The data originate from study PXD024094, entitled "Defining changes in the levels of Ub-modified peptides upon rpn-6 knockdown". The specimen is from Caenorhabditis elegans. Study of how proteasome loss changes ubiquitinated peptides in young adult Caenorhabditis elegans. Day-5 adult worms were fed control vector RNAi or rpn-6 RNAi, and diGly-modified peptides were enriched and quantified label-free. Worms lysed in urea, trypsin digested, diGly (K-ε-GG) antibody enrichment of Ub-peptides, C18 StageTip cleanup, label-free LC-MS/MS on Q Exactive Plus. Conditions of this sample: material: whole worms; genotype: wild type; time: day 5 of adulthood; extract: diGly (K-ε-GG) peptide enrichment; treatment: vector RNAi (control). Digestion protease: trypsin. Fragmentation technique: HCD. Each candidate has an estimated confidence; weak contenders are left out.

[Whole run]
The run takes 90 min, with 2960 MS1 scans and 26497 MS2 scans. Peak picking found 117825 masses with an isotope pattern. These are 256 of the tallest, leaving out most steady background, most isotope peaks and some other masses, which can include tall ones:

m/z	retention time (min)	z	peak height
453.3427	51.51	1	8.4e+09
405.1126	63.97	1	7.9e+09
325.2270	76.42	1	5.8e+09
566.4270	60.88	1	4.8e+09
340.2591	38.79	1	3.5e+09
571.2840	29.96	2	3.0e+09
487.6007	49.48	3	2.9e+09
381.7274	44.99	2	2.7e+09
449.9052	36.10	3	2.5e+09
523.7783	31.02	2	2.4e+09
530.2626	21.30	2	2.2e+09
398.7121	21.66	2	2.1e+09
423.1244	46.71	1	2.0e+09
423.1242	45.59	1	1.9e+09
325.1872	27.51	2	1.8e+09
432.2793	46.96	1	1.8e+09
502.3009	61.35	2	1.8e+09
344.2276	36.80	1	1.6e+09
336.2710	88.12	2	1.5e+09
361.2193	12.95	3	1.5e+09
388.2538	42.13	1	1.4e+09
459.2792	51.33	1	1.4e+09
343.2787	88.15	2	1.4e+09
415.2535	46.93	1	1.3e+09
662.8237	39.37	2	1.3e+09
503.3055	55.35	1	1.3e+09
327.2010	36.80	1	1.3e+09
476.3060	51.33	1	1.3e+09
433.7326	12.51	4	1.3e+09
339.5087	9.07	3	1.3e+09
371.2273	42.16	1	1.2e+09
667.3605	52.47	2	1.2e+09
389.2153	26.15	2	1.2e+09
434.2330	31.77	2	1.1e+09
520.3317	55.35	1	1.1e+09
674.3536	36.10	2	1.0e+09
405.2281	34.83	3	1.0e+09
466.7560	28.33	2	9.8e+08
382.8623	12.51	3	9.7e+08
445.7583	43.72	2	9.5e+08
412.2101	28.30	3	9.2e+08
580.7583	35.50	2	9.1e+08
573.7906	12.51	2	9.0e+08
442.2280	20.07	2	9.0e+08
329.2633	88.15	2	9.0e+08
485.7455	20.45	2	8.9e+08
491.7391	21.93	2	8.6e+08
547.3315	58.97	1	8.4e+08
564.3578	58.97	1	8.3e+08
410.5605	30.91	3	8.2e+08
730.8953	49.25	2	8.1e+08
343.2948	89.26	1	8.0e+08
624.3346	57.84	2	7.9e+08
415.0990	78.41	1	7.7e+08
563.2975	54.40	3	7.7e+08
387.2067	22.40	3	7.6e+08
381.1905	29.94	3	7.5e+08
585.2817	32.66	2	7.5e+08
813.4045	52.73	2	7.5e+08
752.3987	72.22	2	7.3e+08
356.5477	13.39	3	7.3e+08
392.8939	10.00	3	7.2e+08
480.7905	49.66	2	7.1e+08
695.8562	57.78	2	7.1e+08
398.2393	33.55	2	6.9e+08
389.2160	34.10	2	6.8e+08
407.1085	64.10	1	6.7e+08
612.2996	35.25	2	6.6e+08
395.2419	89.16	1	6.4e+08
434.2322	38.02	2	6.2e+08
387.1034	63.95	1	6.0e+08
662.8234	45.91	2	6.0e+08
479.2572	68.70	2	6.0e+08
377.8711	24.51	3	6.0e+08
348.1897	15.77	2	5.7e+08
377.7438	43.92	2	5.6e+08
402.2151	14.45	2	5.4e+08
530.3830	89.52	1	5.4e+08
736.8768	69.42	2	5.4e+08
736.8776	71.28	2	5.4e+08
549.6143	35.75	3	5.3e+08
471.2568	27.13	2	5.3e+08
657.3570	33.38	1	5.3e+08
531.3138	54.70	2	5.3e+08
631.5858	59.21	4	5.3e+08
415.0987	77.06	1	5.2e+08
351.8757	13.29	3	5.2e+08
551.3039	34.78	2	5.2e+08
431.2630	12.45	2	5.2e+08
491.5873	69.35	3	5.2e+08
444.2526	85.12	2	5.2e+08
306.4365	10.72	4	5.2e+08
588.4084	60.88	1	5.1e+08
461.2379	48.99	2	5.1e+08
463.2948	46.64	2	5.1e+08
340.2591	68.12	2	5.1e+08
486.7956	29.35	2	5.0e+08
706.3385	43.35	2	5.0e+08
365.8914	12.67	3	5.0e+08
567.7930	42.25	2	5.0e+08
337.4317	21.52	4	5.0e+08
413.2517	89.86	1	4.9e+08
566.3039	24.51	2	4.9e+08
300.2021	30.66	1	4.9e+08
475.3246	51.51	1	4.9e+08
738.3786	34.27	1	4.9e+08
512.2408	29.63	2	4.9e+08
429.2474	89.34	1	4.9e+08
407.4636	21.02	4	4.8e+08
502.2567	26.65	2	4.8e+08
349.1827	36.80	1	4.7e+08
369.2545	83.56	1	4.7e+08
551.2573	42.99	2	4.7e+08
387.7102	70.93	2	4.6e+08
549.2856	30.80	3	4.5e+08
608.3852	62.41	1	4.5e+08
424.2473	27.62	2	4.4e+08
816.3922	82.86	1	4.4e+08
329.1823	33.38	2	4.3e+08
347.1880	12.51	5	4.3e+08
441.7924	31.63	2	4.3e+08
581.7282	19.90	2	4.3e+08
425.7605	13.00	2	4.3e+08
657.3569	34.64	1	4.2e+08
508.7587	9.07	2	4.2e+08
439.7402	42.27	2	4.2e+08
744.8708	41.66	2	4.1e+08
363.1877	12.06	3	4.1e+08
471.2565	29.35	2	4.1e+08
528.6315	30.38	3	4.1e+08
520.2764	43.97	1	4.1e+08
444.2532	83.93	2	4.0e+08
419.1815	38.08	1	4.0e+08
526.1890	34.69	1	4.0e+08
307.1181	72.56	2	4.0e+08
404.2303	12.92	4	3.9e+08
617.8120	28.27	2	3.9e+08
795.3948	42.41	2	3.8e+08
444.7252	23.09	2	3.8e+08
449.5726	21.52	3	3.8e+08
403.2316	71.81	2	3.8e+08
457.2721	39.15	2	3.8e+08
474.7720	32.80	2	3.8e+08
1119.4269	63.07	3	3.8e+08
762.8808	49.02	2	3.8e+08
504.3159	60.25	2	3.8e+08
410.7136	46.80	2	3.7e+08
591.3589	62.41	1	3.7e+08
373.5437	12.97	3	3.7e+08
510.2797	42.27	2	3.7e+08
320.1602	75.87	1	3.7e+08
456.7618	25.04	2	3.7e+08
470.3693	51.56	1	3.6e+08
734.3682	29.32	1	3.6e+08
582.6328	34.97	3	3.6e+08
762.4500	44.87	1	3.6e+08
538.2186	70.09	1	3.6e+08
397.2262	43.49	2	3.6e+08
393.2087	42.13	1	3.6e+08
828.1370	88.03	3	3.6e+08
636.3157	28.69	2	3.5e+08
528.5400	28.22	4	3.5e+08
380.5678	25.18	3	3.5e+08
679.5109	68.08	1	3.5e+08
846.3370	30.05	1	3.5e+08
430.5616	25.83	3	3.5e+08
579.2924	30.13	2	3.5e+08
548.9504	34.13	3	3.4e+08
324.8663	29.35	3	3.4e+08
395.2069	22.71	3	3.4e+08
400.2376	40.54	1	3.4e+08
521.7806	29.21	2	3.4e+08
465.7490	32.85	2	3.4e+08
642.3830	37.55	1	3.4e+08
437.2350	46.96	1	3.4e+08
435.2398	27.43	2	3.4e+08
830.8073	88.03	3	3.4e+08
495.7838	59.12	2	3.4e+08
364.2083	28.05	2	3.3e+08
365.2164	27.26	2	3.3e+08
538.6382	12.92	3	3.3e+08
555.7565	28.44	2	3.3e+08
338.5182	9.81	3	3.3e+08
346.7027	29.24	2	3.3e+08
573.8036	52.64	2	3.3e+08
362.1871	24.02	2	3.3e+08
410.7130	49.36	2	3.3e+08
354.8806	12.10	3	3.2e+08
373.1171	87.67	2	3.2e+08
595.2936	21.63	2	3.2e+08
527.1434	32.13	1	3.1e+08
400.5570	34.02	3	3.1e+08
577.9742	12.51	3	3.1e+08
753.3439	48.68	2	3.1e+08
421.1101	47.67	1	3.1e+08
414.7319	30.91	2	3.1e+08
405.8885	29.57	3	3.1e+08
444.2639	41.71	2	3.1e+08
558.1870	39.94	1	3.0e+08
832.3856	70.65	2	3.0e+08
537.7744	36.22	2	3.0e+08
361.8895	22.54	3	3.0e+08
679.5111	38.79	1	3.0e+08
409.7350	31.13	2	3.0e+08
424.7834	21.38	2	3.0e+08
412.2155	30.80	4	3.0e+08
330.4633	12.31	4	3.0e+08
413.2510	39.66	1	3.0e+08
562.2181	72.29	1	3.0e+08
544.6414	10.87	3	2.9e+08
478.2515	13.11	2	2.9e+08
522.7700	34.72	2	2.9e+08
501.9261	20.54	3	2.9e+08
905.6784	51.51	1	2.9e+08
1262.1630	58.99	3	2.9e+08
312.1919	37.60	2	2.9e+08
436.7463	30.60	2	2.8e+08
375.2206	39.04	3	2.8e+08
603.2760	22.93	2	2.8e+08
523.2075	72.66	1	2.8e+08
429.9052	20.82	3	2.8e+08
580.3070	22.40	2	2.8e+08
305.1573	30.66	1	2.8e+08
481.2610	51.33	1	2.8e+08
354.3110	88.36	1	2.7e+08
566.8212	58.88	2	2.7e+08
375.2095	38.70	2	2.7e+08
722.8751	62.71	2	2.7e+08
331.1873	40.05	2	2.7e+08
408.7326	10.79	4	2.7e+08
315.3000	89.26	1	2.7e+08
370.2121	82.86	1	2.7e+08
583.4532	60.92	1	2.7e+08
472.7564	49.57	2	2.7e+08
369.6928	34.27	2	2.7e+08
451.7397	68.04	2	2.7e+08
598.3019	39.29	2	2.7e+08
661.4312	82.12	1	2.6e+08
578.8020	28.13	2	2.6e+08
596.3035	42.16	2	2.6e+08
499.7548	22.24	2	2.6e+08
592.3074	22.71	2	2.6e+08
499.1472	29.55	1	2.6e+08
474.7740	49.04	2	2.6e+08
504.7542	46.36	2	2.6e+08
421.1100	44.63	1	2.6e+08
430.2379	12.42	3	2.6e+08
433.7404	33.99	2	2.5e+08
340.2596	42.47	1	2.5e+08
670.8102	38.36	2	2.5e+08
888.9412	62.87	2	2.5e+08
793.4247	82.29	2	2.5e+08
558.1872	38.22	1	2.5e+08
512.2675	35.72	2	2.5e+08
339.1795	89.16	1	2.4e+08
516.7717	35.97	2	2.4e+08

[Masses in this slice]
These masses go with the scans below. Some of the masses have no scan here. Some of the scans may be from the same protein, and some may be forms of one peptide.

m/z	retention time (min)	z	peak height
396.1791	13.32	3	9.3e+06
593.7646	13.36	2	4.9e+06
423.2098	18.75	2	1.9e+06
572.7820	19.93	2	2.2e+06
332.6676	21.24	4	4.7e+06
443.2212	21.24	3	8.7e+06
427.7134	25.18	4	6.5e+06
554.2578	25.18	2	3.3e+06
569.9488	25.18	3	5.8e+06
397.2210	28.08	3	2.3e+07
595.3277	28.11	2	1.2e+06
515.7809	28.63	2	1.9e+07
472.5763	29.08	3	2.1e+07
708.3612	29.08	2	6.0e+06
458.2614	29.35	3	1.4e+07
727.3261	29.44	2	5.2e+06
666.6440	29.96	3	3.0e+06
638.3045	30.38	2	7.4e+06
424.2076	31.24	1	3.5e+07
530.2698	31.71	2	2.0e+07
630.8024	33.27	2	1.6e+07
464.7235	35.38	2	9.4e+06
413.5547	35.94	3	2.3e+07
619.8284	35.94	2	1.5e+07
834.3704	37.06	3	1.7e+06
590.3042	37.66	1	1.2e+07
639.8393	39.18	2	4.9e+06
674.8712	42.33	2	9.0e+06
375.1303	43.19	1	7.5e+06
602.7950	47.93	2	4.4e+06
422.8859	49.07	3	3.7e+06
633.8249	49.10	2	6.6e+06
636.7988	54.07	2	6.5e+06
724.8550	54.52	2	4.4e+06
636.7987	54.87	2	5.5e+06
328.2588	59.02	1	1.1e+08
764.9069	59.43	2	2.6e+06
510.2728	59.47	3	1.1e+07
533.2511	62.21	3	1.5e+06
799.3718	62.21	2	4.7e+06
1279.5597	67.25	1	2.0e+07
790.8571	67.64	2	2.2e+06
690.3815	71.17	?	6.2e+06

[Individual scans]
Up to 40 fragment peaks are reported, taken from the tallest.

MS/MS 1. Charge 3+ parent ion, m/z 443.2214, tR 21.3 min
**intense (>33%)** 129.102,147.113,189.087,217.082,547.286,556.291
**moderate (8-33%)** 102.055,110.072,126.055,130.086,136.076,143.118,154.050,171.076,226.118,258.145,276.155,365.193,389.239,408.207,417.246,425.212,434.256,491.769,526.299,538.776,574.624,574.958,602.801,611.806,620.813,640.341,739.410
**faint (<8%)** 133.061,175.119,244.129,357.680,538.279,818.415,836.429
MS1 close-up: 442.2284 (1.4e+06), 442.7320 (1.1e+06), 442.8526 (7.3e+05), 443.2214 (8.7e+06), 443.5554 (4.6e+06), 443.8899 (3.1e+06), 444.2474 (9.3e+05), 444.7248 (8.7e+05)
Fragment matches:
y1 147.113
y2 276.155
y3 389.239
y4 526.299
y5 640.341
y6 739.410
y7++ 434.256
y8++ 491.769
y9++ 556.291
y10++ 620.813
b2 217.082
y1-H2O 129.102
y1-NH3 130.086
y2-H2O 258.145
y9-H2O++ 547.286
y10-H2O++ 611.806
a2 189.087
int(DK) 244.129
int(NHL) 365.193
E immonium 102.055
H immonium 110.072
Top hit: SEEDKVNHLEK 99%

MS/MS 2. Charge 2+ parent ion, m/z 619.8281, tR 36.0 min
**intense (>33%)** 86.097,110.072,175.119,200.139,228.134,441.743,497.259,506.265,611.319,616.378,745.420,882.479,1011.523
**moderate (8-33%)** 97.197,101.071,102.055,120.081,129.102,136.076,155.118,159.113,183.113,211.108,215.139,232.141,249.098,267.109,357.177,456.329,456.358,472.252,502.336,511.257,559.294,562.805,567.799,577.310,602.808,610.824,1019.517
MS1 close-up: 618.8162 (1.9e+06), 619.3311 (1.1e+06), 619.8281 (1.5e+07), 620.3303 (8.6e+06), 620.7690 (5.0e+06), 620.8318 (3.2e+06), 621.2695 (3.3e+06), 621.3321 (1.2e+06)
Fragment matches:
y1 175.119
y4 502.336
y5 616.378
y6 745.420
y7 882.479
y7++ 441.743
y8 1011.523
y8++ 506.265
y9++ 562.805
b2 228.134
b3 357.177
y8-H2O++ 497.259
b2-NH3 211.108
a2 200.139
precursor-H2O++ 610.824
precursor-NH3++ 611.319
int(TI) 215.139
int(EH-H2O) 249.098
int(EH) 267.109
L/I immonium 86.097
E immonium 102.055
H immonium 110.072
Top hit: NLEHENTILR 99%

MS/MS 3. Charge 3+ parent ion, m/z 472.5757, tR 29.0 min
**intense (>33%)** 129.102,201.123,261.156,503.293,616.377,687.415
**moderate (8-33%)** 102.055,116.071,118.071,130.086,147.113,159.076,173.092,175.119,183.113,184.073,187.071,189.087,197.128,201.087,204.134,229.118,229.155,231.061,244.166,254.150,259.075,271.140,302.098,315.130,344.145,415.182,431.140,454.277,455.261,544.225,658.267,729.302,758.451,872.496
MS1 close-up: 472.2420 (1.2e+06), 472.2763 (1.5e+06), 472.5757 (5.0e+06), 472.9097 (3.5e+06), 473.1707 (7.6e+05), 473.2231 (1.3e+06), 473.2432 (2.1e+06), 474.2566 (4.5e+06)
Fragment matches:
y1 147.113
y2 204.134
y3 261.156
y4 503.293
y5 616.377
y6 687.415
y7 758.451
y8 872.496
b2 229.118
b3 344.145
b4 415.182
b5 544.225
b6 658.267
b7 729.302
y1-H2O 129.102
y1-NH3 130.086
a2 201.123
int(DA-CO) 159.076
int(AE-CO) 173.092
int(DA) 187.071
int(AE) 201.087
int(DD) 231.061
int(DDA) 302.098
int(AEN) 315.130
int(DDAE) 431.140
E immonium 102.055
Top hit: LDDAENAALK[GG]GGK 99%

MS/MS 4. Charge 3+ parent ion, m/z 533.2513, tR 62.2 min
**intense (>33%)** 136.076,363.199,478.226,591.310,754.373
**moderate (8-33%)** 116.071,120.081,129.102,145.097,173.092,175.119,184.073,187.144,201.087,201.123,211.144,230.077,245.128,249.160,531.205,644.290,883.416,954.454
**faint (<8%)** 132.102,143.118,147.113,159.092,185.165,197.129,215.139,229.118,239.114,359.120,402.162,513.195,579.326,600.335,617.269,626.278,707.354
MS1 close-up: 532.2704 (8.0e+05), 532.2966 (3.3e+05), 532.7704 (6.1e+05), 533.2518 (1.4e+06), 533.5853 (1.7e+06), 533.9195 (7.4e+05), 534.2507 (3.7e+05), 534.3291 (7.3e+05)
Fragment matches:
y1 175.119
y3 363.199
y4 478.226
y5 591.310
y6 754.373
y7 883.416
y8 954.454
b2 173.092
b4 402.162
b5 531.205
b6 644.290
b5-H2O 513.195
b6-H2O 626.278
a2 145.097
int(AE) 201.087
int(LD-CO) 201.123
int(LD) 229.118
int(ND) 230.077
int(NDE) 359.120
Y immonium 136.076
Top hit: TANDELAEYLDSTR 99%

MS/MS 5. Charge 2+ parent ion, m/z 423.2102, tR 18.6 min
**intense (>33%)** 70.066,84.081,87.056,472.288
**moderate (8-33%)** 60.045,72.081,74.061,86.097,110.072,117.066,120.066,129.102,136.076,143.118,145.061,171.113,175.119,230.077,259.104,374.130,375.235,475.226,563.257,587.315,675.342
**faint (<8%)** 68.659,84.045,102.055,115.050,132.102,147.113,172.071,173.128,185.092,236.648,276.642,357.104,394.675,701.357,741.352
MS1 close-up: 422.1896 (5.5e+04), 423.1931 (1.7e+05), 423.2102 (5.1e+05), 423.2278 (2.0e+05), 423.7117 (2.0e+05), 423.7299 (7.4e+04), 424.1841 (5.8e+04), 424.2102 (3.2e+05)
Fragment matches:
y1 175.119
y3 375.235
y4 472.288
y4++ 236.648
y5 587.315
y6 701.357
b2 145.061
b3 259.104
b4 374.130
y7-NH3 741.352
b4-NH3 357.104
a1 60.045
a2 117.066
int(GN) 172.071
int(PS) 185.092
int(ND) 230.077
P immonium 70.066
L/I immonium 86.097
N immonium 87.056
Top hit: SGNDPSLR 99%

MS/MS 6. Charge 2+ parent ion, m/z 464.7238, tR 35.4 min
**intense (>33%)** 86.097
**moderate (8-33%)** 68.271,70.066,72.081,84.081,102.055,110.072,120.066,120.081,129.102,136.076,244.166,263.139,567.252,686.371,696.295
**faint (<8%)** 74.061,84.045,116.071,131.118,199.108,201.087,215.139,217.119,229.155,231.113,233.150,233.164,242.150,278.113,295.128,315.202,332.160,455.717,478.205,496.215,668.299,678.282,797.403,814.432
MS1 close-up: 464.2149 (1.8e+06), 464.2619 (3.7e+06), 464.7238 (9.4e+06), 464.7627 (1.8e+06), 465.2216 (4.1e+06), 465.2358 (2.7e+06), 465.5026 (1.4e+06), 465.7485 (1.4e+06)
Fragment matches:
y1 120.066
y2 233.150
b5 496.215
b6 567.252
b7 696.295
y1-H2O 102.055
y2-H2O 215.139
b5-H2O 478.205
b7-H2O 678.282
a7 668.299
precursor-H2O++ 455.717
int(AE) 201.087
V immonium 72.081
T immonium 74.061
E-H2O immonium 84.045
L/I immonium 86.097
H immonium 110.072
Top hit: HGDSVAELT 99%

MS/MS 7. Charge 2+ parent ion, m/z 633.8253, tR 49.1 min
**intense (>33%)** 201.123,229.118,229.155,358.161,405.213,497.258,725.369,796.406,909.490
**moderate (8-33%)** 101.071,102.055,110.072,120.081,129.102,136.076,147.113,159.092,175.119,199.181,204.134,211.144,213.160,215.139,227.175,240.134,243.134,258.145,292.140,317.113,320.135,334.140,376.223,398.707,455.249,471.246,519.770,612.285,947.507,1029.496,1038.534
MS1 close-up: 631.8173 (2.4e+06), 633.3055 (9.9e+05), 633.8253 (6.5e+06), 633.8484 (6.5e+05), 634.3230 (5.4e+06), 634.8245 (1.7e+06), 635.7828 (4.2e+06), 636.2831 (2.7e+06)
Fragment matches:
y1 175.119
y4 497.258
y5 612.285
y6 725.369
y7 796.406
y7++ 398.707
y8 909.490
y8++ 455.249
y9 1038.534
y9++ 519.770
b2 229.118
b3 358.161
b4 471.246
a2 201.123
int(LE-CO) 215.139
int(LE) 243.134
E immonium 102.055
H immonium 110.072
Top hit: DLEIALDHANR 99%

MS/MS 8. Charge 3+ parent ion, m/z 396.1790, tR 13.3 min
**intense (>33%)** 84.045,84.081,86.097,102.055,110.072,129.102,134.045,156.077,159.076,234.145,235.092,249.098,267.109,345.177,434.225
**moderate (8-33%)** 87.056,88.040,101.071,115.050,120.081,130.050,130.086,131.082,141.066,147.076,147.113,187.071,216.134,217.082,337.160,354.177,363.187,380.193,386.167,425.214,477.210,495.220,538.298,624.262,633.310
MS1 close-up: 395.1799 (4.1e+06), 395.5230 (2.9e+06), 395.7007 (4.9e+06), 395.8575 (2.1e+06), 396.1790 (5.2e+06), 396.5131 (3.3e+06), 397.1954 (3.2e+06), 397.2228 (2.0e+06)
Fragment matches:
y1 147.113
y2 234.145
y3 363.187
y4 434.225
b2 267.109
b3 380.193
b4 495.220
b5 624.262
y1-H2O 129.102
y1-NH3 130.086
y2-H2O 216.134
y3-H2O 345.177
b2-H2O 249.098
b4-H2O 477.210
a1 102.055
int(ES) 217.082
E-H2O immonium 84.045
K-NH3 immonium 84.081
L/I immonium 86.097
D immonium 88.040
H immonium 110.072
Top hit: EHLDEEAESK 99%

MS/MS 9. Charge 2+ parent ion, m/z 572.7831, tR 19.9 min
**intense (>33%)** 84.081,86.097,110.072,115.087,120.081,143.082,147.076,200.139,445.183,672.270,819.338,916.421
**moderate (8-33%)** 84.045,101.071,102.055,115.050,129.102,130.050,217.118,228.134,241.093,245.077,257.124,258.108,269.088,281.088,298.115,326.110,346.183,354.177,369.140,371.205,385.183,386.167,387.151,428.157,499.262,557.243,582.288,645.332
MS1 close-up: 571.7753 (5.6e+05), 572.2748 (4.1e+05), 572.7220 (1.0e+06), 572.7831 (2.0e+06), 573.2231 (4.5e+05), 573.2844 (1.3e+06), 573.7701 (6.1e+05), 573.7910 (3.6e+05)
Fragment matches:
y1 147.076
y4 645.332
b2 143.082
b4 387.151
y1-NH3 130.050
y2-H2O 257.124
y2-NH3 258.108
y3-H2O 385.183
y3-NH3 386.167
y5-NH3++ 371.205
b4-H2O 369.140
a2 115.087
int(K[GG]QQ) 499.262
E-H2O immonium 84.045
L/I immonium 86.097
Q immonium 101.071
E immonium 102.055
Top hit: AAEDLK[GG]QQQ 99%

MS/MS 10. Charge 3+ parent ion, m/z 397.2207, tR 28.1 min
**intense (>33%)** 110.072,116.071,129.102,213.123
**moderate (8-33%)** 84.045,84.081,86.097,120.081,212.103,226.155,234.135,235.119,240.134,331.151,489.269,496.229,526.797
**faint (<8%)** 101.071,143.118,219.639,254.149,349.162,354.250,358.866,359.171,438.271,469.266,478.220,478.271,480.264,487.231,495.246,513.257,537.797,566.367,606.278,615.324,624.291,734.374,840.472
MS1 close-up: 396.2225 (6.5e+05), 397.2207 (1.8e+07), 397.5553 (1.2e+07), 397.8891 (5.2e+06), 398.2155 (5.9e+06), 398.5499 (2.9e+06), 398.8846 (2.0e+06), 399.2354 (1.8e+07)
Fragment matches:
y1 116.071
y2 213.123
y4 438.271
y4++ 219.639
y5 566.367
y8++ 478.271
y9++ 526.797
b2 235.119
b3 349.162
b4 496.229
b5 624.291
b8++ 489.269
b9++ 537.797
b3-H2O 331.151
b4-H2O 478.220
b5-H2O 606.278
b6-H2O 734.374
b8-H2O++ 480.264
int(PN) 212.103
int(KP) 226.155
int(KPK) 354.250
int(PNF) 359.171
int(PNFQ) 487.231
int(PNFQK) 615.324
Q-NH3 immonium 84.045
K-NH3 immonium 84.081
Q immonium 101.071
H immonium 110.072
F immonium 120.081
Top hit: HPNFQKPKPP 99%

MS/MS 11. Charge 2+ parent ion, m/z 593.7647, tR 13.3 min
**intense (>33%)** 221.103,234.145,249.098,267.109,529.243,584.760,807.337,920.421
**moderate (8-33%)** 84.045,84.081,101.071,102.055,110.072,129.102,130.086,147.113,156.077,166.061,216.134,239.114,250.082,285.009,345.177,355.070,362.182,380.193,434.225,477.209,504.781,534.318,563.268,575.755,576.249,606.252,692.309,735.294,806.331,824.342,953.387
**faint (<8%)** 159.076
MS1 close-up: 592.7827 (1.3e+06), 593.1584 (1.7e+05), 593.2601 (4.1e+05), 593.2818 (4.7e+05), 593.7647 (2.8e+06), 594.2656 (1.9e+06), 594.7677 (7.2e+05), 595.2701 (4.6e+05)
The same neutral mass as scan 8, at another charge and at about the same time. The peaks in common include scan 8's b2, b3, y1, y2 and y4.
Fragment matches:
y1 147.113
y2 234.145
y4 434.225
y5 563.268
y6 692.309
y7 807.337
y8 920.421
y9++ 529.243
b2 267.109
b3 380.193
b7 824.342
b8 953.387
y1-H2O 129.102
y1-NH3 130.086
y2-H2O 216.134
y3-H2O 345.177
b2-H2O 249.098
b3-H2O 362.182
b4-H2O 477.209
b5-H2O 606.252
b6-H2O 735.294
b7-H2O 806.331
a1 102.055
a2 239.114
precursor-H2O++ 584.760
E-H2O immonium 84.045
K-NH3 immonium 84.081
H immonium 110.072
Top hit: EHLDEEAESK 99%

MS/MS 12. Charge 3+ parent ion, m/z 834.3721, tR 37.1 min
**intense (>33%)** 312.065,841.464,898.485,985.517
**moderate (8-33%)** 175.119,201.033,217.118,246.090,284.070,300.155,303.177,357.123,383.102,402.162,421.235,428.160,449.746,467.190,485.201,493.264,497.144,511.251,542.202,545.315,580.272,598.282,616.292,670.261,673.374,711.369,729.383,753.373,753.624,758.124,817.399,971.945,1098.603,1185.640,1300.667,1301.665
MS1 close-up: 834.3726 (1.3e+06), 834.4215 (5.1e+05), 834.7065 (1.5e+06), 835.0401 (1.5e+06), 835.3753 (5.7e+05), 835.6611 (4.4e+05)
Fragment matches:
y1 175.119
y2 303.177
y3 545.315
y4 673.374
y6 841.464
y6++ 421.235
y7 898.485
y7++ 449.746
y8 985.517
y8++ 493.264
y9 1098.603
y10 1185.640
y11 1300.667
b2 357.123
b3 428.160
b4 542.202
b5 670.261
y17-NH3++ 971.945
y11 M+1 1301.665
Top hit: C[Nethylmaleimide]QANQDTEGEDSLSGPAQK[GG]QR 99%

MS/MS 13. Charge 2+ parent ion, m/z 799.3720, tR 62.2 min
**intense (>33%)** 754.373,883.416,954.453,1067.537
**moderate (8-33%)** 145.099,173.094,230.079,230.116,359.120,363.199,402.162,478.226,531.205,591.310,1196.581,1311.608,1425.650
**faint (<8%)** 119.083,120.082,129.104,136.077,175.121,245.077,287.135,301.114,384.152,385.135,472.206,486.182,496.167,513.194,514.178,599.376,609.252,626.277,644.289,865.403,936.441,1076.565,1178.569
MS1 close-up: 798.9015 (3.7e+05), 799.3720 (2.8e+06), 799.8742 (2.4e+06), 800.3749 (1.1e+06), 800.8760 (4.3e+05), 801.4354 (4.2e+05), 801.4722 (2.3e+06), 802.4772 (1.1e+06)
The same neutral mass as scan 4, in a different charge state and at about the same time. The peaks in common include that scan's b6, y1, y3, y4, y5, y6, y7 and y8.
Fragment matches:
y1 175.121
y3 363.199
y4 478.226
y5 591.310
y6 754.373
y7 883.416
y8 954.453
y9 1067.537
y10 1196.581
y11 1311.608
y12 1425.650
b2 173.094
b3 287.135
b4 402.162
b5 531.205
b6 644.289
y7-H2O 865.403
y8-H2O 936.441
y10-H2O 1178.569
b4-H2O 384.152
b4-NH3 385.135
b5-H2O 513.194
b5-NH3 514.178
b6-H2O 626.277
a2 145.099
int(ND) 230.079
int(DE) 245.077
int(AND) 301.114
int(NDE) 359.120
int(NDEL) 472.206
Y immonium 136.077
Top hit: TANDELAEYLDSTR 99%

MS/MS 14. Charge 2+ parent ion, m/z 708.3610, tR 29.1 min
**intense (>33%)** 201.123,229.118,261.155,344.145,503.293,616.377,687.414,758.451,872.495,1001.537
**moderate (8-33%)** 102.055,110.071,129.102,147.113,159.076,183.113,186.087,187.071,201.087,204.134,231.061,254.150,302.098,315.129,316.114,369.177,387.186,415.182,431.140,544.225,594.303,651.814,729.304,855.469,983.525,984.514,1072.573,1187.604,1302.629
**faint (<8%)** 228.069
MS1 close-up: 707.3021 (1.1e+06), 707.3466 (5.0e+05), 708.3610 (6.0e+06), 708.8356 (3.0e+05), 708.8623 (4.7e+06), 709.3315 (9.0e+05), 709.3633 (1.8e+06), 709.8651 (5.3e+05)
Same neutral mass as scan 3, in a different charge state and at about the same time. The peaks in common include scan 3's y1, y2, y3, y4, y5, y6, y7 and y8.
Fragment matches:
y1 147.113
y2 204.134
y3 261.155
y4 503.293
y5 616.377
y6 687.414
y7 758.451
y8 872.495
y9 1001.537
y10 1072.573
y11 1187.604
y11++ 594.303
y12 1302.629
y12++ 651.814
b2 229.118
b3 344.145
b4 415.182
b5 544.225
b7 729.304
y1-H2O 129.102
y8-NH3 855.469
y9-H2O 983.525
y9-NH3 984.514
a2 201.123
a4 387.186
int(DA-CO) 159.076
int(NA) 186.087
int(DA) 187.071
int(AE) 201.087
int(DD) 231.061
int(DDA) 302.098
int(AEN) 315.129
int(DAE) 316.114
int(DDAE) 431.140
E immonium 102.055
Top hit: LDDAENAALK[GG]GGK 99%

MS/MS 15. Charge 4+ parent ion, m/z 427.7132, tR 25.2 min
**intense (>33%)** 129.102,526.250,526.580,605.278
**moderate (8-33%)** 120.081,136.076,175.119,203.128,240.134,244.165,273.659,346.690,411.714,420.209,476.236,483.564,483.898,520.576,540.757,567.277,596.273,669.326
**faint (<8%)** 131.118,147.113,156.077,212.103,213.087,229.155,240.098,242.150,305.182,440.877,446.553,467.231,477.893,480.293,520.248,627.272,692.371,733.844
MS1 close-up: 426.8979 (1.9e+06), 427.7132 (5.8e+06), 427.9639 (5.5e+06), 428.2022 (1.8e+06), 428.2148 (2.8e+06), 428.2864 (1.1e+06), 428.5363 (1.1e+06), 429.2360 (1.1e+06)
Fragment matches:
y1 175.119
y4++ 273.659
y6++ 411.714
y7++ 476.236
y8++ 540.757
y9++ 605.278
y10++ 669.326
y10+++ 446.553
y11++ 733.844
b2 242.150
y7-H2O++ 467.231
y9-H2O++ 596.273
F immonium 120.081
Top hit: IQEKEEEFENTRR 99%

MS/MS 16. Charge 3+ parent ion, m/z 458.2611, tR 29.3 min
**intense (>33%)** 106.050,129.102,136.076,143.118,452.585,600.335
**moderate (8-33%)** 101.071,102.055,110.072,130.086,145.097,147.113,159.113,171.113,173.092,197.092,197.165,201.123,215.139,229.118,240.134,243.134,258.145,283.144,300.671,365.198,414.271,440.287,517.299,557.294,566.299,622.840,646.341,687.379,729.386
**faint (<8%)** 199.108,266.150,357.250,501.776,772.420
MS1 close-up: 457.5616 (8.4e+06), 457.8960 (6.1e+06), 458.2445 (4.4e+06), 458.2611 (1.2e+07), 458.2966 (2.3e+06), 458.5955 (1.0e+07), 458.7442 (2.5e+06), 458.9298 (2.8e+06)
Fragment matches:
y1 147.113
y4 517.299
y5 646.341
y8++ 501.776
y9++ 566.299
y10++ 622.840
y1-H2O 129.102
y1-NH3 130.086
y2-NH3 258.145
y9-H2O++ 557.294
precursor-NH3+++ 452.585
Q immonium 101.071
E immonium 102.055
Top hit: KLEVEKEELQK 99%

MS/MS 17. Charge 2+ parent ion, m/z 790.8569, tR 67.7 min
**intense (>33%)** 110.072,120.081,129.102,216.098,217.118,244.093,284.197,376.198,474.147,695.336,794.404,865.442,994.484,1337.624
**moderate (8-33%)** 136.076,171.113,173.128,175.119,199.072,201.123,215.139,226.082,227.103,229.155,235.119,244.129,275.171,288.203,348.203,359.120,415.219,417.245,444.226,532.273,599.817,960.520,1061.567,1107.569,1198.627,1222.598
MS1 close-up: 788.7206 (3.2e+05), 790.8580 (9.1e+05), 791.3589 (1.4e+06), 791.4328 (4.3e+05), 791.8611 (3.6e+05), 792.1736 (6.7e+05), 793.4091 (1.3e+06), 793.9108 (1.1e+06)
Fragment matches:
y1 175.119
y2 288.203
y3 417.245
y4 532.273
y5 695.336
y6 794.404
y7 865.442
y8 994.484
y9 1107.569
y10 1222.598
y11 1337.624
b2 244.093
b3 359.120
b4 474.147
b2-H2O 226.082
a2 216.098
int(AV) 171.113
Y immonium 136.076
Top hit: NEDDLEAVYDEIR 99%

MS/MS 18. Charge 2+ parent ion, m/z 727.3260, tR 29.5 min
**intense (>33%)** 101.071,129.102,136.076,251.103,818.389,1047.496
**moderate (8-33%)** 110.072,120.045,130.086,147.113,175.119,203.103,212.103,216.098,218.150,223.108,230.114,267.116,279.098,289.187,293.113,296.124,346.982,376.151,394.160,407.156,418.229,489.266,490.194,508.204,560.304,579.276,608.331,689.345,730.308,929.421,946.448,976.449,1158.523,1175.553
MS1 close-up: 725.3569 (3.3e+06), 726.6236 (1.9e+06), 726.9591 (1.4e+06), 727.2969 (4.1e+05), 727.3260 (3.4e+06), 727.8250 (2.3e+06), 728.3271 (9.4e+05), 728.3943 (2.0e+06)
Fragment matches:
y1 147.113
y2 218.150
y3 289.187
y4 418.229
y5 489.266
y6 560.304
y7 689.345
y8 818.389
y9 946.448
y10 1047.496
y11 1175.553
b2 279.098
b3 407.156
b4 508.204
y1-H2O 129.102
y1-NH3 130.086
y9-NH3 929.421
y11-NH3 1158.523
y11-H2O++ 579.276
b4-H2O 490.194
a2 251.103
int(QT-H2O) 212.103
int(QT) 230.114
Q immonium 101.071
Y immonium 136.076
Top hit: DYQTQEEAAEAAK 99%

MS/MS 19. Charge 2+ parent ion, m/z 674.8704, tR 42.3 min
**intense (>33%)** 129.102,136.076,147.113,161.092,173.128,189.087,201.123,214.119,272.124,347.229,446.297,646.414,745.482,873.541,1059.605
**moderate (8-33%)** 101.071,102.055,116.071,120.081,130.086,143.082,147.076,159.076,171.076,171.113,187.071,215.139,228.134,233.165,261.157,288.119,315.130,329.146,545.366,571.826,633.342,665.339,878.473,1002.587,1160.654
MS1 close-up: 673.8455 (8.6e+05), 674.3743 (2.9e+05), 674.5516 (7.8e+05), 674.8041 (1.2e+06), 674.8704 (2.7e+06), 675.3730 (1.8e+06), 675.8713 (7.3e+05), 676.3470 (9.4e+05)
Fragment matches:
y1 147.113
y3 347.229
y4 446.297
y5 545.366
y6 646.414
y7 745.482
y8 873.541
y9 1002.587
y10 1059.605
y11 1160.654
b2 189.087
y1-H2O 129.102
y1-NH3 130.086
y11-H2O++ 571.826
b2-H2O 171.076
b3-H2O 272.124
b4-H2O 329.146
a2 161.092
int(TG) 159.076
int(VT-CO) 173.128
int(GE) 187.071
int(VT) 201.123
int(QV) 228.134
int(TGE) 288.119
int(GEQ) 315.130
Q immonium 101.071
E immonium 102.055
Top hit: STTGEQVTVVTVK 99%

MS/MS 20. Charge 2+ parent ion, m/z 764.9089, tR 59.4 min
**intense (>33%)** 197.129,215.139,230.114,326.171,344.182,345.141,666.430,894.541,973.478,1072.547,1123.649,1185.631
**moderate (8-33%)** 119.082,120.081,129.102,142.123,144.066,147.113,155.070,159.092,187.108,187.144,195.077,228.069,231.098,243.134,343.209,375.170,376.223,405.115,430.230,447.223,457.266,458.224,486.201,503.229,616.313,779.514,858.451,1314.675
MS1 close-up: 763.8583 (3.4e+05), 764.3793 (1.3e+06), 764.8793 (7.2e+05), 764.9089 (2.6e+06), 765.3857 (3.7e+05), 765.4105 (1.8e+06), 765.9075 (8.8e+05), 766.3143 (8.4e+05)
Fragment matches:
y1 147.113
y2 375.170
y3 503.229
y4 616.313
y5 858.451
y6 973.478
y7 1072.547
y8 1185.631
y9 1314.675
b2 215.139
b3 344.182
b4 457.266
y1-H2O 129.102
y3-NH3 486.201
b2-H2O 197.129
b3-H2O 326.171
a2 187.144
int(TE) 231.098
int(EL) 243.134
Top hit: LTELVDK[GG]LQC[Nethylmaleimide]K 99%

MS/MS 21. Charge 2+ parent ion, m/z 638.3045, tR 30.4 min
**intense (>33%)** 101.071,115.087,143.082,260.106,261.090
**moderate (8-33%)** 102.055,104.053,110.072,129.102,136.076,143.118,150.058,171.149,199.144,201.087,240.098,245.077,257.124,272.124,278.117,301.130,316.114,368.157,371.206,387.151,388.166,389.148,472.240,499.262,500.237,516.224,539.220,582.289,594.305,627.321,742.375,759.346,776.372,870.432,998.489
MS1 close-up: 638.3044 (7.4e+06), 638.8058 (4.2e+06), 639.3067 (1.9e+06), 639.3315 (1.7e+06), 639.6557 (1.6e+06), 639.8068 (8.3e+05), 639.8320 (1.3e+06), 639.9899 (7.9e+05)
Compared with scan 9, this peptide measures about 131.04 Da heavier. Recurring here: that scan's b2 and b4. Moved by the same mass: that scan's y1 to 278.117 (y2 here), y4 to 776.372 (y5 here).
Fragment matches:
y1 150.058
y2 278.117
y5 776.372
b2 143.082
b3 272.124
b4 387.151
b5 500.237
b6 742.375
b7 870.432
b8 998.489
y2-H2O 260.106
y2-NH3 261.090
y3-H2O 388.166
y3-NH3 389.148
y4-H2O 516.224
y5-NH3 759.346
a2 115.087
a5 472.240
int(AE) 201.087
int(ED) 245.077
int(QQ) 257.124
int(AED) 316.114
int(K[GG]Q) 371.206
int(K[GG]QQ) 499.262
int(K[GG]QQQ) 627.321
Q immonium 101.071
E immonium 102.055
M immonium 104.053
Top hit: AAEDLK[GG]QQQM 99%

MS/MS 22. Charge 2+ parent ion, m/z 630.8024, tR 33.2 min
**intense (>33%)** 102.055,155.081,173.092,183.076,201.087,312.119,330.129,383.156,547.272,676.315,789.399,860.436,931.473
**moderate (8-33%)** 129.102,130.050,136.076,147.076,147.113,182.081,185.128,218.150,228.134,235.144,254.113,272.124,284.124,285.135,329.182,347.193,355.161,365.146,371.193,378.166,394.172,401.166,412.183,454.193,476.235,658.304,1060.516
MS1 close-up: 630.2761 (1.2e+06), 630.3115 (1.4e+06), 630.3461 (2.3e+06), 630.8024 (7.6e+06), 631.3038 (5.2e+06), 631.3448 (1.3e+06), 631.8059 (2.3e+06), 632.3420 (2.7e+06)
Fragment matches:
y1 147.113
y2 218.150
y3 347.193
y4 476.235
y5 547.272
y6 676.315
y7 789.399
y8 860.436
y9 931.473
y10 1060.516
b2 201.087
b3 330.129
b4 401.166
y1-H2O 129.102
y3-H2O 329.182
y6-H2O 658.304
b2-H2O 183.076
b3-H2O 312.119
b4-H2O 383.156
b5-H2O 454.193
a1 102.055
a2 173.092
int(AL) 185.128
int(AEA-H2O) 254.113
int(AEA) 272.124
Top hit: EAEAALEAEEAK 99%

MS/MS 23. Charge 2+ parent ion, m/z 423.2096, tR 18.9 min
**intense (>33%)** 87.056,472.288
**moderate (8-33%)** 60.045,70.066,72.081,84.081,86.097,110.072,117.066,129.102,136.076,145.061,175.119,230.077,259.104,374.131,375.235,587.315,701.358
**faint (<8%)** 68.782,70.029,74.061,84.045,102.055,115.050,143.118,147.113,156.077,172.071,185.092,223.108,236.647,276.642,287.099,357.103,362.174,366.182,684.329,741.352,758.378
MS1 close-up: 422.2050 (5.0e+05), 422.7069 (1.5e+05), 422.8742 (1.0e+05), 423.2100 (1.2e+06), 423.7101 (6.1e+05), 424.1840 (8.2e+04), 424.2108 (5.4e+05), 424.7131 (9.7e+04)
The same precursor as scan 5 and at about the same time. Shared peaks include that scan's b3, b4, y1, y3, y4, y4++, y5 and y6.
Fragment matches:
y1 175.119
y3 375.235
y4 472.288
y4++ 236.647
y5 587.315
y6 701.358
y7 758.378
b2 145.061
b3 259.104
b4 374.131
y6-NH3 684.329
y7-NH3 741.352
b4-NH3 357.103
a1 60.045
a2 117.066
int(GN) 172.071
int(PS) 185.092
int(ND) 230.077
int(GND) 287.099
P immonium 70.066
L/I immonium 86.097
N immonium 87.056
Top hit: SGNDPSLR 99%

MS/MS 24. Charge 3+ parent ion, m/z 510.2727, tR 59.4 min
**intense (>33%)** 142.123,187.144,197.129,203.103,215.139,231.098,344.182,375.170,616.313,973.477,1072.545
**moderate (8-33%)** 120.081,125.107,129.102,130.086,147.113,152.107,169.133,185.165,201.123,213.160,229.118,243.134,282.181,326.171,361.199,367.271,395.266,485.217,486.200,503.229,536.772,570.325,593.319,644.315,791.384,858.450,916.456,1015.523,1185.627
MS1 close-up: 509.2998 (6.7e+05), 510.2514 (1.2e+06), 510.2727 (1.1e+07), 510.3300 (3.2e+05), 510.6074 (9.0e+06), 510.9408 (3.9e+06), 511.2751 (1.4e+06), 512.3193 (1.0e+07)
The same neutral mass as scan 20, at another charge and at about the same time. Recurring here: that scan's y1, y2, y3, y4, y5, y6, y7 and y8.
Fragment matches:
y1 147.113
y2 375.170
y3 503.229
y4 616.313
y5 858.450
y6 973.477
y7 1072.545
y7++ 536.772
y8 1185.627
y8++ 593.319
b2 215.139
b3 344.182
y1-H2O 129.102
y1-NH3 130.086
y3-H2O 485.217
y3-NH3 486.200
b2-H2O 197.129
b3-H2O 326.171
a2 187.144
int(LV-CO) 185.165
int(TE-CO) 203.103
int(LV) 213.160
int(TE) 231.098
int(EL) 243.134
int(LVDK[GG]) 570.325
Top hit: LTELVDK[GG]LQC[Nethylmaleimide]K 99%

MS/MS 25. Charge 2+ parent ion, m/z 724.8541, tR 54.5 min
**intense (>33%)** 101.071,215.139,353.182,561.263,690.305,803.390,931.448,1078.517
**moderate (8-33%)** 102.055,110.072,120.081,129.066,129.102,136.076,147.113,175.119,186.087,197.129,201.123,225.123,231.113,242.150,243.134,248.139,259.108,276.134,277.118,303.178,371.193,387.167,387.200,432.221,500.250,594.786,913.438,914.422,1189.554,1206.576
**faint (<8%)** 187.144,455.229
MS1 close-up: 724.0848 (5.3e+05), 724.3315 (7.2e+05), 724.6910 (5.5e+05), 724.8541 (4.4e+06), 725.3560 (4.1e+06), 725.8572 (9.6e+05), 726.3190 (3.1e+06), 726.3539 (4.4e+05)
Fragment matches:
y1 175.119
y2 303.178
y3 432.221
y4 561.263
y5 690.305
y6 803.390
y7 931.448
y8 1078.517
y9 1206.576
b2 243.134
b3 371.193
y7-H2O 913.438
y7-NH3 914.422
y9-NH3 1189.554
y9-H2O++ 594.786
b2-H2O 225.123
b3-H2O 353.182
b4-H2O 500.250
a1 102.055
a2 215.139
int(LQ) 242.150
int(QF-CO) 248.139
int(QF) 276.134
Q immonium 101.071
F immonium 120.081
Top hit: ELQFQIEEEQR 99%

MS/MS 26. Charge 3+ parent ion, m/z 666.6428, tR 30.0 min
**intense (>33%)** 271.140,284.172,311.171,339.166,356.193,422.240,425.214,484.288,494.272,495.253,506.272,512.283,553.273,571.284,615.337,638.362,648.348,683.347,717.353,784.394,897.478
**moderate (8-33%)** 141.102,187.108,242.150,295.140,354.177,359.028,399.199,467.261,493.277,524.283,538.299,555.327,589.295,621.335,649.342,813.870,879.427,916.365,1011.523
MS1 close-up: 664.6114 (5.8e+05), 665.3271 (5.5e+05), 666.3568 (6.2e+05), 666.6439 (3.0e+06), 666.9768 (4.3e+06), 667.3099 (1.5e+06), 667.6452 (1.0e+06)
Fragment matches:
y2 284.172
y6 683.347
y7 784.394
y8 897.478
y9 1011.523
y15++ 813.870
b7 916.365
b2-H2O 354.177
b3-H2O 425.214
int(NGV) 271.140
Top hit: [Acetyl]-SK[GG]ADENDANLTENGVHK 90%

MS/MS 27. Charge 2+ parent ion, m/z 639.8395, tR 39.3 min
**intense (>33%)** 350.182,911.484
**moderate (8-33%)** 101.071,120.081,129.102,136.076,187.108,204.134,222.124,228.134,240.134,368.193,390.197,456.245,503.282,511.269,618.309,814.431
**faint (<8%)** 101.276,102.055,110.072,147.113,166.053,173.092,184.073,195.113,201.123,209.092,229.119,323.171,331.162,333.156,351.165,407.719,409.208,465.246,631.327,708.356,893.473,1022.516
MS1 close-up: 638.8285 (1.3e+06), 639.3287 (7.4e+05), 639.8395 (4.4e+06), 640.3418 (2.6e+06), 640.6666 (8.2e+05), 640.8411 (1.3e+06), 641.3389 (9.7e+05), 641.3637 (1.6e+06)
Fragment matches:
y1 147.113
y2 204.134
y4 390.197
y5 503.282
y6 618.309
y8 814.431
y8++ 407.719
y9 911.484
y9++ 456.245
b2 240.134
b3 368.193
b4 465.246
y1-H2O 129.102
y2-NH3 187.108
y9-H2O 893.473
y10-NH3 1022.516
y10-H2O++ 511.269
b2-H2O 222.124
b3-H2O 350.182
b3-NH3 351.165
precursor-NH3++ 631.327
int(PP) 195.113
int(DL-CO) 201.123
int(DL) 229.119
int(QPP) 323.171
int(PPVD) 409.208
Q immonium 101.071
E immonium 102.055
Top hit: [Gln->pyro-Glu]-QKQPPVDLGEGK 99%

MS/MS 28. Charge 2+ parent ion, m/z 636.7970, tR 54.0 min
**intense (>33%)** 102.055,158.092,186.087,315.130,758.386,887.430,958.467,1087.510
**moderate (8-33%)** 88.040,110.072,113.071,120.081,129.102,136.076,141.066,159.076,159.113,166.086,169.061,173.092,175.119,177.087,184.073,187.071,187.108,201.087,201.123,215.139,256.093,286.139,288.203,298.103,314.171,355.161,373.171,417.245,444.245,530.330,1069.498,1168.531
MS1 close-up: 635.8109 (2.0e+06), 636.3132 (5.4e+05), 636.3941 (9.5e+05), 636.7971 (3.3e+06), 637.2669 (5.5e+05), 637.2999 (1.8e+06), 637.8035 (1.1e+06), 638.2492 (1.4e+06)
Fragment matches:
y1 175.119
y2 288.203
y3 417.245
y4 530.330
y5 758.386
y6 887.430
y7 958.467
y8 1087.510
b2 186.087
b3 315.130
y8-H2O 1069.498
b2-NH3 169.061
b3-NH3 298.103
a2 158.092
int(AE-CO) 173.092
int(AE) 201.087
E immonium 102.055
Top hit: NAEAEC[Nethylmaleimide]IELR 99%

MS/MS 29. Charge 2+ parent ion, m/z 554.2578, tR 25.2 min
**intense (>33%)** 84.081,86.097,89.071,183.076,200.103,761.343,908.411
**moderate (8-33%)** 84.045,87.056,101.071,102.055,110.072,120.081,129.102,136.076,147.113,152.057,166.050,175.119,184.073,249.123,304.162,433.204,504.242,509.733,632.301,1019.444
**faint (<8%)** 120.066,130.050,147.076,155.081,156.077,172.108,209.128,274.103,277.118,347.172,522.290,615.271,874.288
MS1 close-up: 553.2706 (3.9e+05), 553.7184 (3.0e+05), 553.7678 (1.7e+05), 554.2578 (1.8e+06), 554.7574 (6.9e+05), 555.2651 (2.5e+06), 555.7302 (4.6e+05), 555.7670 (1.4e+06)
Fragment matches:
y1 175.119
y2 304.162
y3 433.204
y4 504.242
y5 632.301
y6 761.343
y7 908.411
b2 200.103
b3 347.172
y5-NH3 615.271
y8-NH3 1019.444
y8-H2O++ 509.733
b2-NH3 183.076
a2 172.108
int(FE-CO) 249.123
int(FE) 277.118
E-H2O immonium 84.045
Q immonium 101.071
E immonium 102.055
F immonium 120.081
Top hit: AQFEQAEER 99%

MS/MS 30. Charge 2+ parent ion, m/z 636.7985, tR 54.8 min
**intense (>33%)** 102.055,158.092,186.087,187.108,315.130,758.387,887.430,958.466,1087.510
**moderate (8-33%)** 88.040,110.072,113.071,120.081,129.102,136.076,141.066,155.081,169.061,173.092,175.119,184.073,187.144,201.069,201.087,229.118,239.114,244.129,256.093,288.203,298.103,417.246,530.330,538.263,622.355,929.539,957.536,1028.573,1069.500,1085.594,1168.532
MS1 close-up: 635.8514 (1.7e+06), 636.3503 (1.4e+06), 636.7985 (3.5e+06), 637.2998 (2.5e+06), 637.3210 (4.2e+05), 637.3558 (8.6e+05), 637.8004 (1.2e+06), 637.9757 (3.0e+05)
Same precursor as scan 28. Shared peaks include scan 28's y1, y2, y3, y4, y5, y6, y7 and y8.
Fragment matches:
y1 175.119
y2 288.203
y3 417.246
y4 530.330
y5 758.387
y6 887.430
y7 958.466
y8 1087.510
b2 186.087
b3 315.130
y8-H2O 1069.500
b2-NH3 169.061
b3-NH3 298.103
a2 158.092
int(AE-CO) 173.092
int(AE) 201.087
E immonium 102.055
Top hit: NAEAEC[Nethylmaleimide]IELR 99%

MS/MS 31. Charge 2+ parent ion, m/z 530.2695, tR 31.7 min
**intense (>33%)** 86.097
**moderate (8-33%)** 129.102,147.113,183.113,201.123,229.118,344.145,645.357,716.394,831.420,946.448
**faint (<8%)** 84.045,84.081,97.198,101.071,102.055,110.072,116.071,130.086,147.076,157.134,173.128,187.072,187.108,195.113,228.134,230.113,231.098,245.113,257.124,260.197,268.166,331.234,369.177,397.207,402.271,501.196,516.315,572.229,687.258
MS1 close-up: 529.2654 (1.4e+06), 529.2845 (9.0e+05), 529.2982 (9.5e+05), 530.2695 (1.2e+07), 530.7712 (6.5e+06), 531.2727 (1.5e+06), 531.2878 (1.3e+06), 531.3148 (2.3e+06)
Relative to scan 3, this peptide measures about 356.18 Da lighter. Shared peaks include that scan's b2, b3 and y1. Shifted by that mass: scan 3's y5 to 260.197 (y2 here), y6 to 331.234 (y3 here), y7 to 402.271 (y4 here), y8 to 516.315 (y5 here).
Fragment matches:
y1 147.113
y2 260.197
y3 331.234
y4 402.271
y5 516.315
y6 645.357
y7 716.394
y8 831.420
y9 946.448
b2 229.118
b3 344.145
y1-H2O 129.102
y1-NH3 130.086
a2 201.123
int(DA) 187.072
int(NAA) 257.124
E-H2O immonium 84.045
K-NH3 immonium 84.081
L/I immonium 86.097
E immonium 102.055
Top hit: LDDAENAALK 99%

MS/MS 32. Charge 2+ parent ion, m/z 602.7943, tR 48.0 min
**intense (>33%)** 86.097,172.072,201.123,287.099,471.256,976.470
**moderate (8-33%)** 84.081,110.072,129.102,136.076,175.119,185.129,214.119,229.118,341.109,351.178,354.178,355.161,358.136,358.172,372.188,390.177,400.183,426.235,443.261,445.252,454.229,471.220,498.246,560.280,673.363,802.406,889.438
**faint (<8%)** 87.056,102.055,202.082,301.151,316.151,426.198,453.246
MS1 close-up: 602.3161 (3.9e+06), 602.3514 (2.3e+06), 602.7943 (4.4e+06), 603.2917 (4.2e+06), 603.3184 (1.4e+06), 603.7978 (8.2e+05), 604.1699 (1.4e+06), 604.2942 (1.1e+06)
Fragment matches:
y1 175.119
y4 445.252
y5 560.280
y6 673.363
y7 802.406
y8 889.438
y9 976.470
b2 229.118
b3 316.151
a2 201.123
L/I immonium 86.097
E immonium 102.055
Top hit: DLSSELDAAQR 99%

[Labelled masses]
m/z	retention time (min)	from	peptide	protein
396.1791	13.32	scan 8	EHLDEEAESK	myo-3
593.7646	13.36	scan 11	EHLDEEAESK	myo-3
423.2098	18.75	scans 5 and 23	SGNDPSLR	myo-3
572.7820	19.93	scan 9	AAEDLK[GG]QQQ	tni-4 (or a close relative)
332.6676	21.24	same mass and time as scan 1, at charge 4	SEEDKVNHLEK	myo-3
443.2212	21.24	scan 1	SEEDKVNHLEK	myo-3
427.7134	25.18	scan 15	IQEKEEEFENTRR	myo-3
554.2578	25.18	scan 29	AQFEQAEER	myo-3
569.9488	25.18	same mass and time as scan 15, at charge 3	IQEKEEEFENTRR	myo-3
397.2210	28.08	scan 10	HPNFQKPKPP	myo-3
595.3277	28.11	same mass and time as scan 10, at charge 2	HPNFQKPKPP	myo-3
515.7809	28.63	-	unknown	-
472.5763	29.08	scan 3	LDDAENAALK[GG]GGK	myo-3
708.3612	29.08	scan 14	LDDAENAALK[GG]GGK	myo-3
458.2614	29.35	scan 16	KLEVEKEELQK	myo-3
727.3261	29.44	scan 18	DYQTQEEAAEAAK	myo-3
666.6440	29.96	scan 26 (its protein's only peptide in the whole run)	[Acetyl]-SK[GG]ADENDANLTENGVHK	ikb-1 (rests on one peptide)
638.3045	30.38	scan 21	AAEDLK[GG]QQQM	tni-4 (or a close relative)
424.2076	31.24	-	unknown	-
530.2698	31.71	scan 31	LDDAENAALK	myo-3
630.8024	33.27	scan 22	EAEAALEAEEAK	myo-3
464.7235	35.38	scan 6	HGDSVAELT	myo-3
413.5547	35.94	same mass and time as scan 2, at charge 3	NLEHENTILR	myo-3
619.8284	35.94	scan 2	NLEHENTILR	myo-3
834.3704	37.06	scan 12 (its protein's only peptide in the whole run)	C[Nethylmaleimide]QANQDTEGEDSLSGPAQK[GG]QR	unc-116 (rests on one peptide)
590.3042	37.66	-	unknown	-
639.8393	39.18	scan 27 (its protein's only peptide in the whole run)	[Gln->pyro-Glu]-QKQPPVDLGEGK	arginine kinase (O01854) (rests on one peptide)
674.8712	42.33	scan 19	STTGEQVTVVTVK	myo-3
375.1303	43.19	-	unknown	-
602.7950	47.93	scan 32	DLSSELDAAQR	myo-3
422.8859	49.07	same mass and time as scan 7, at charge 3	DLEIALDHANR	myo-3
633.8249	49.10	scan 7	DLEIALDHANR	myo-3
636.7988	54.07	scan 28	NAEAEC[Nethylmaleimide]IELR	myo-3
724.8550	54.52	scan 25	ELQFQIEEEQR	myo-3
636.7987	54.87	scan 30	NAEAEC[Nethylmaleimide]IELR	myo-3
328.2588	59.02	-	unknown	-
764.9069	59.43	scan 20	LTELVDK[GG]LQC[Nethylmaleimide]K	myo-3
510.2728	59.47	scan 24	LTELVDK[GG]LQC[Nethylmaleimide]K	myo-3
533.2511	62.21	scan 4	TANDELAEYLDSTR	myo-3
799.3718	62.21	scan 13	TANDELAEYLDSTR	myo-3
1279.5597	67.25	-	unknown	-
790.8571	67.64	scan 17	NEDDLEAVYDEIR	tni-4
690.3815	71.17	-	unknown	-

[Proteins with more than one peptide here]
- Scans 1, 2, 3, 4, 5, 6, 7, 8, 10, 11, 13, 14, 15, 16, 18, 19, 20, 22, 23, 24, 25, 28, 29, 30, 31 and 32: 20 peptides of Myosin-3 (myo-3, P12844). These scans cover residues 54-66, 294-301, 564-573, 629-641, 1025-1035, 1209-1217, 1348-1367, 1475-1485, 1499-1512, 1545-1555, 1559-1570, 1589-1601, 1637-1647, 1665-1675, 1714-1723, 1810-1822, 1877-1887 and 1914-1922 of its 1969 residues.
- Scans 9, 17 and 21: 3 peptides of Troponin I 4 (tni-4, O44572). These scans cover residues 56-65 and 87-99 of its 194 residues. 2 of the peptides could also come from a close relative.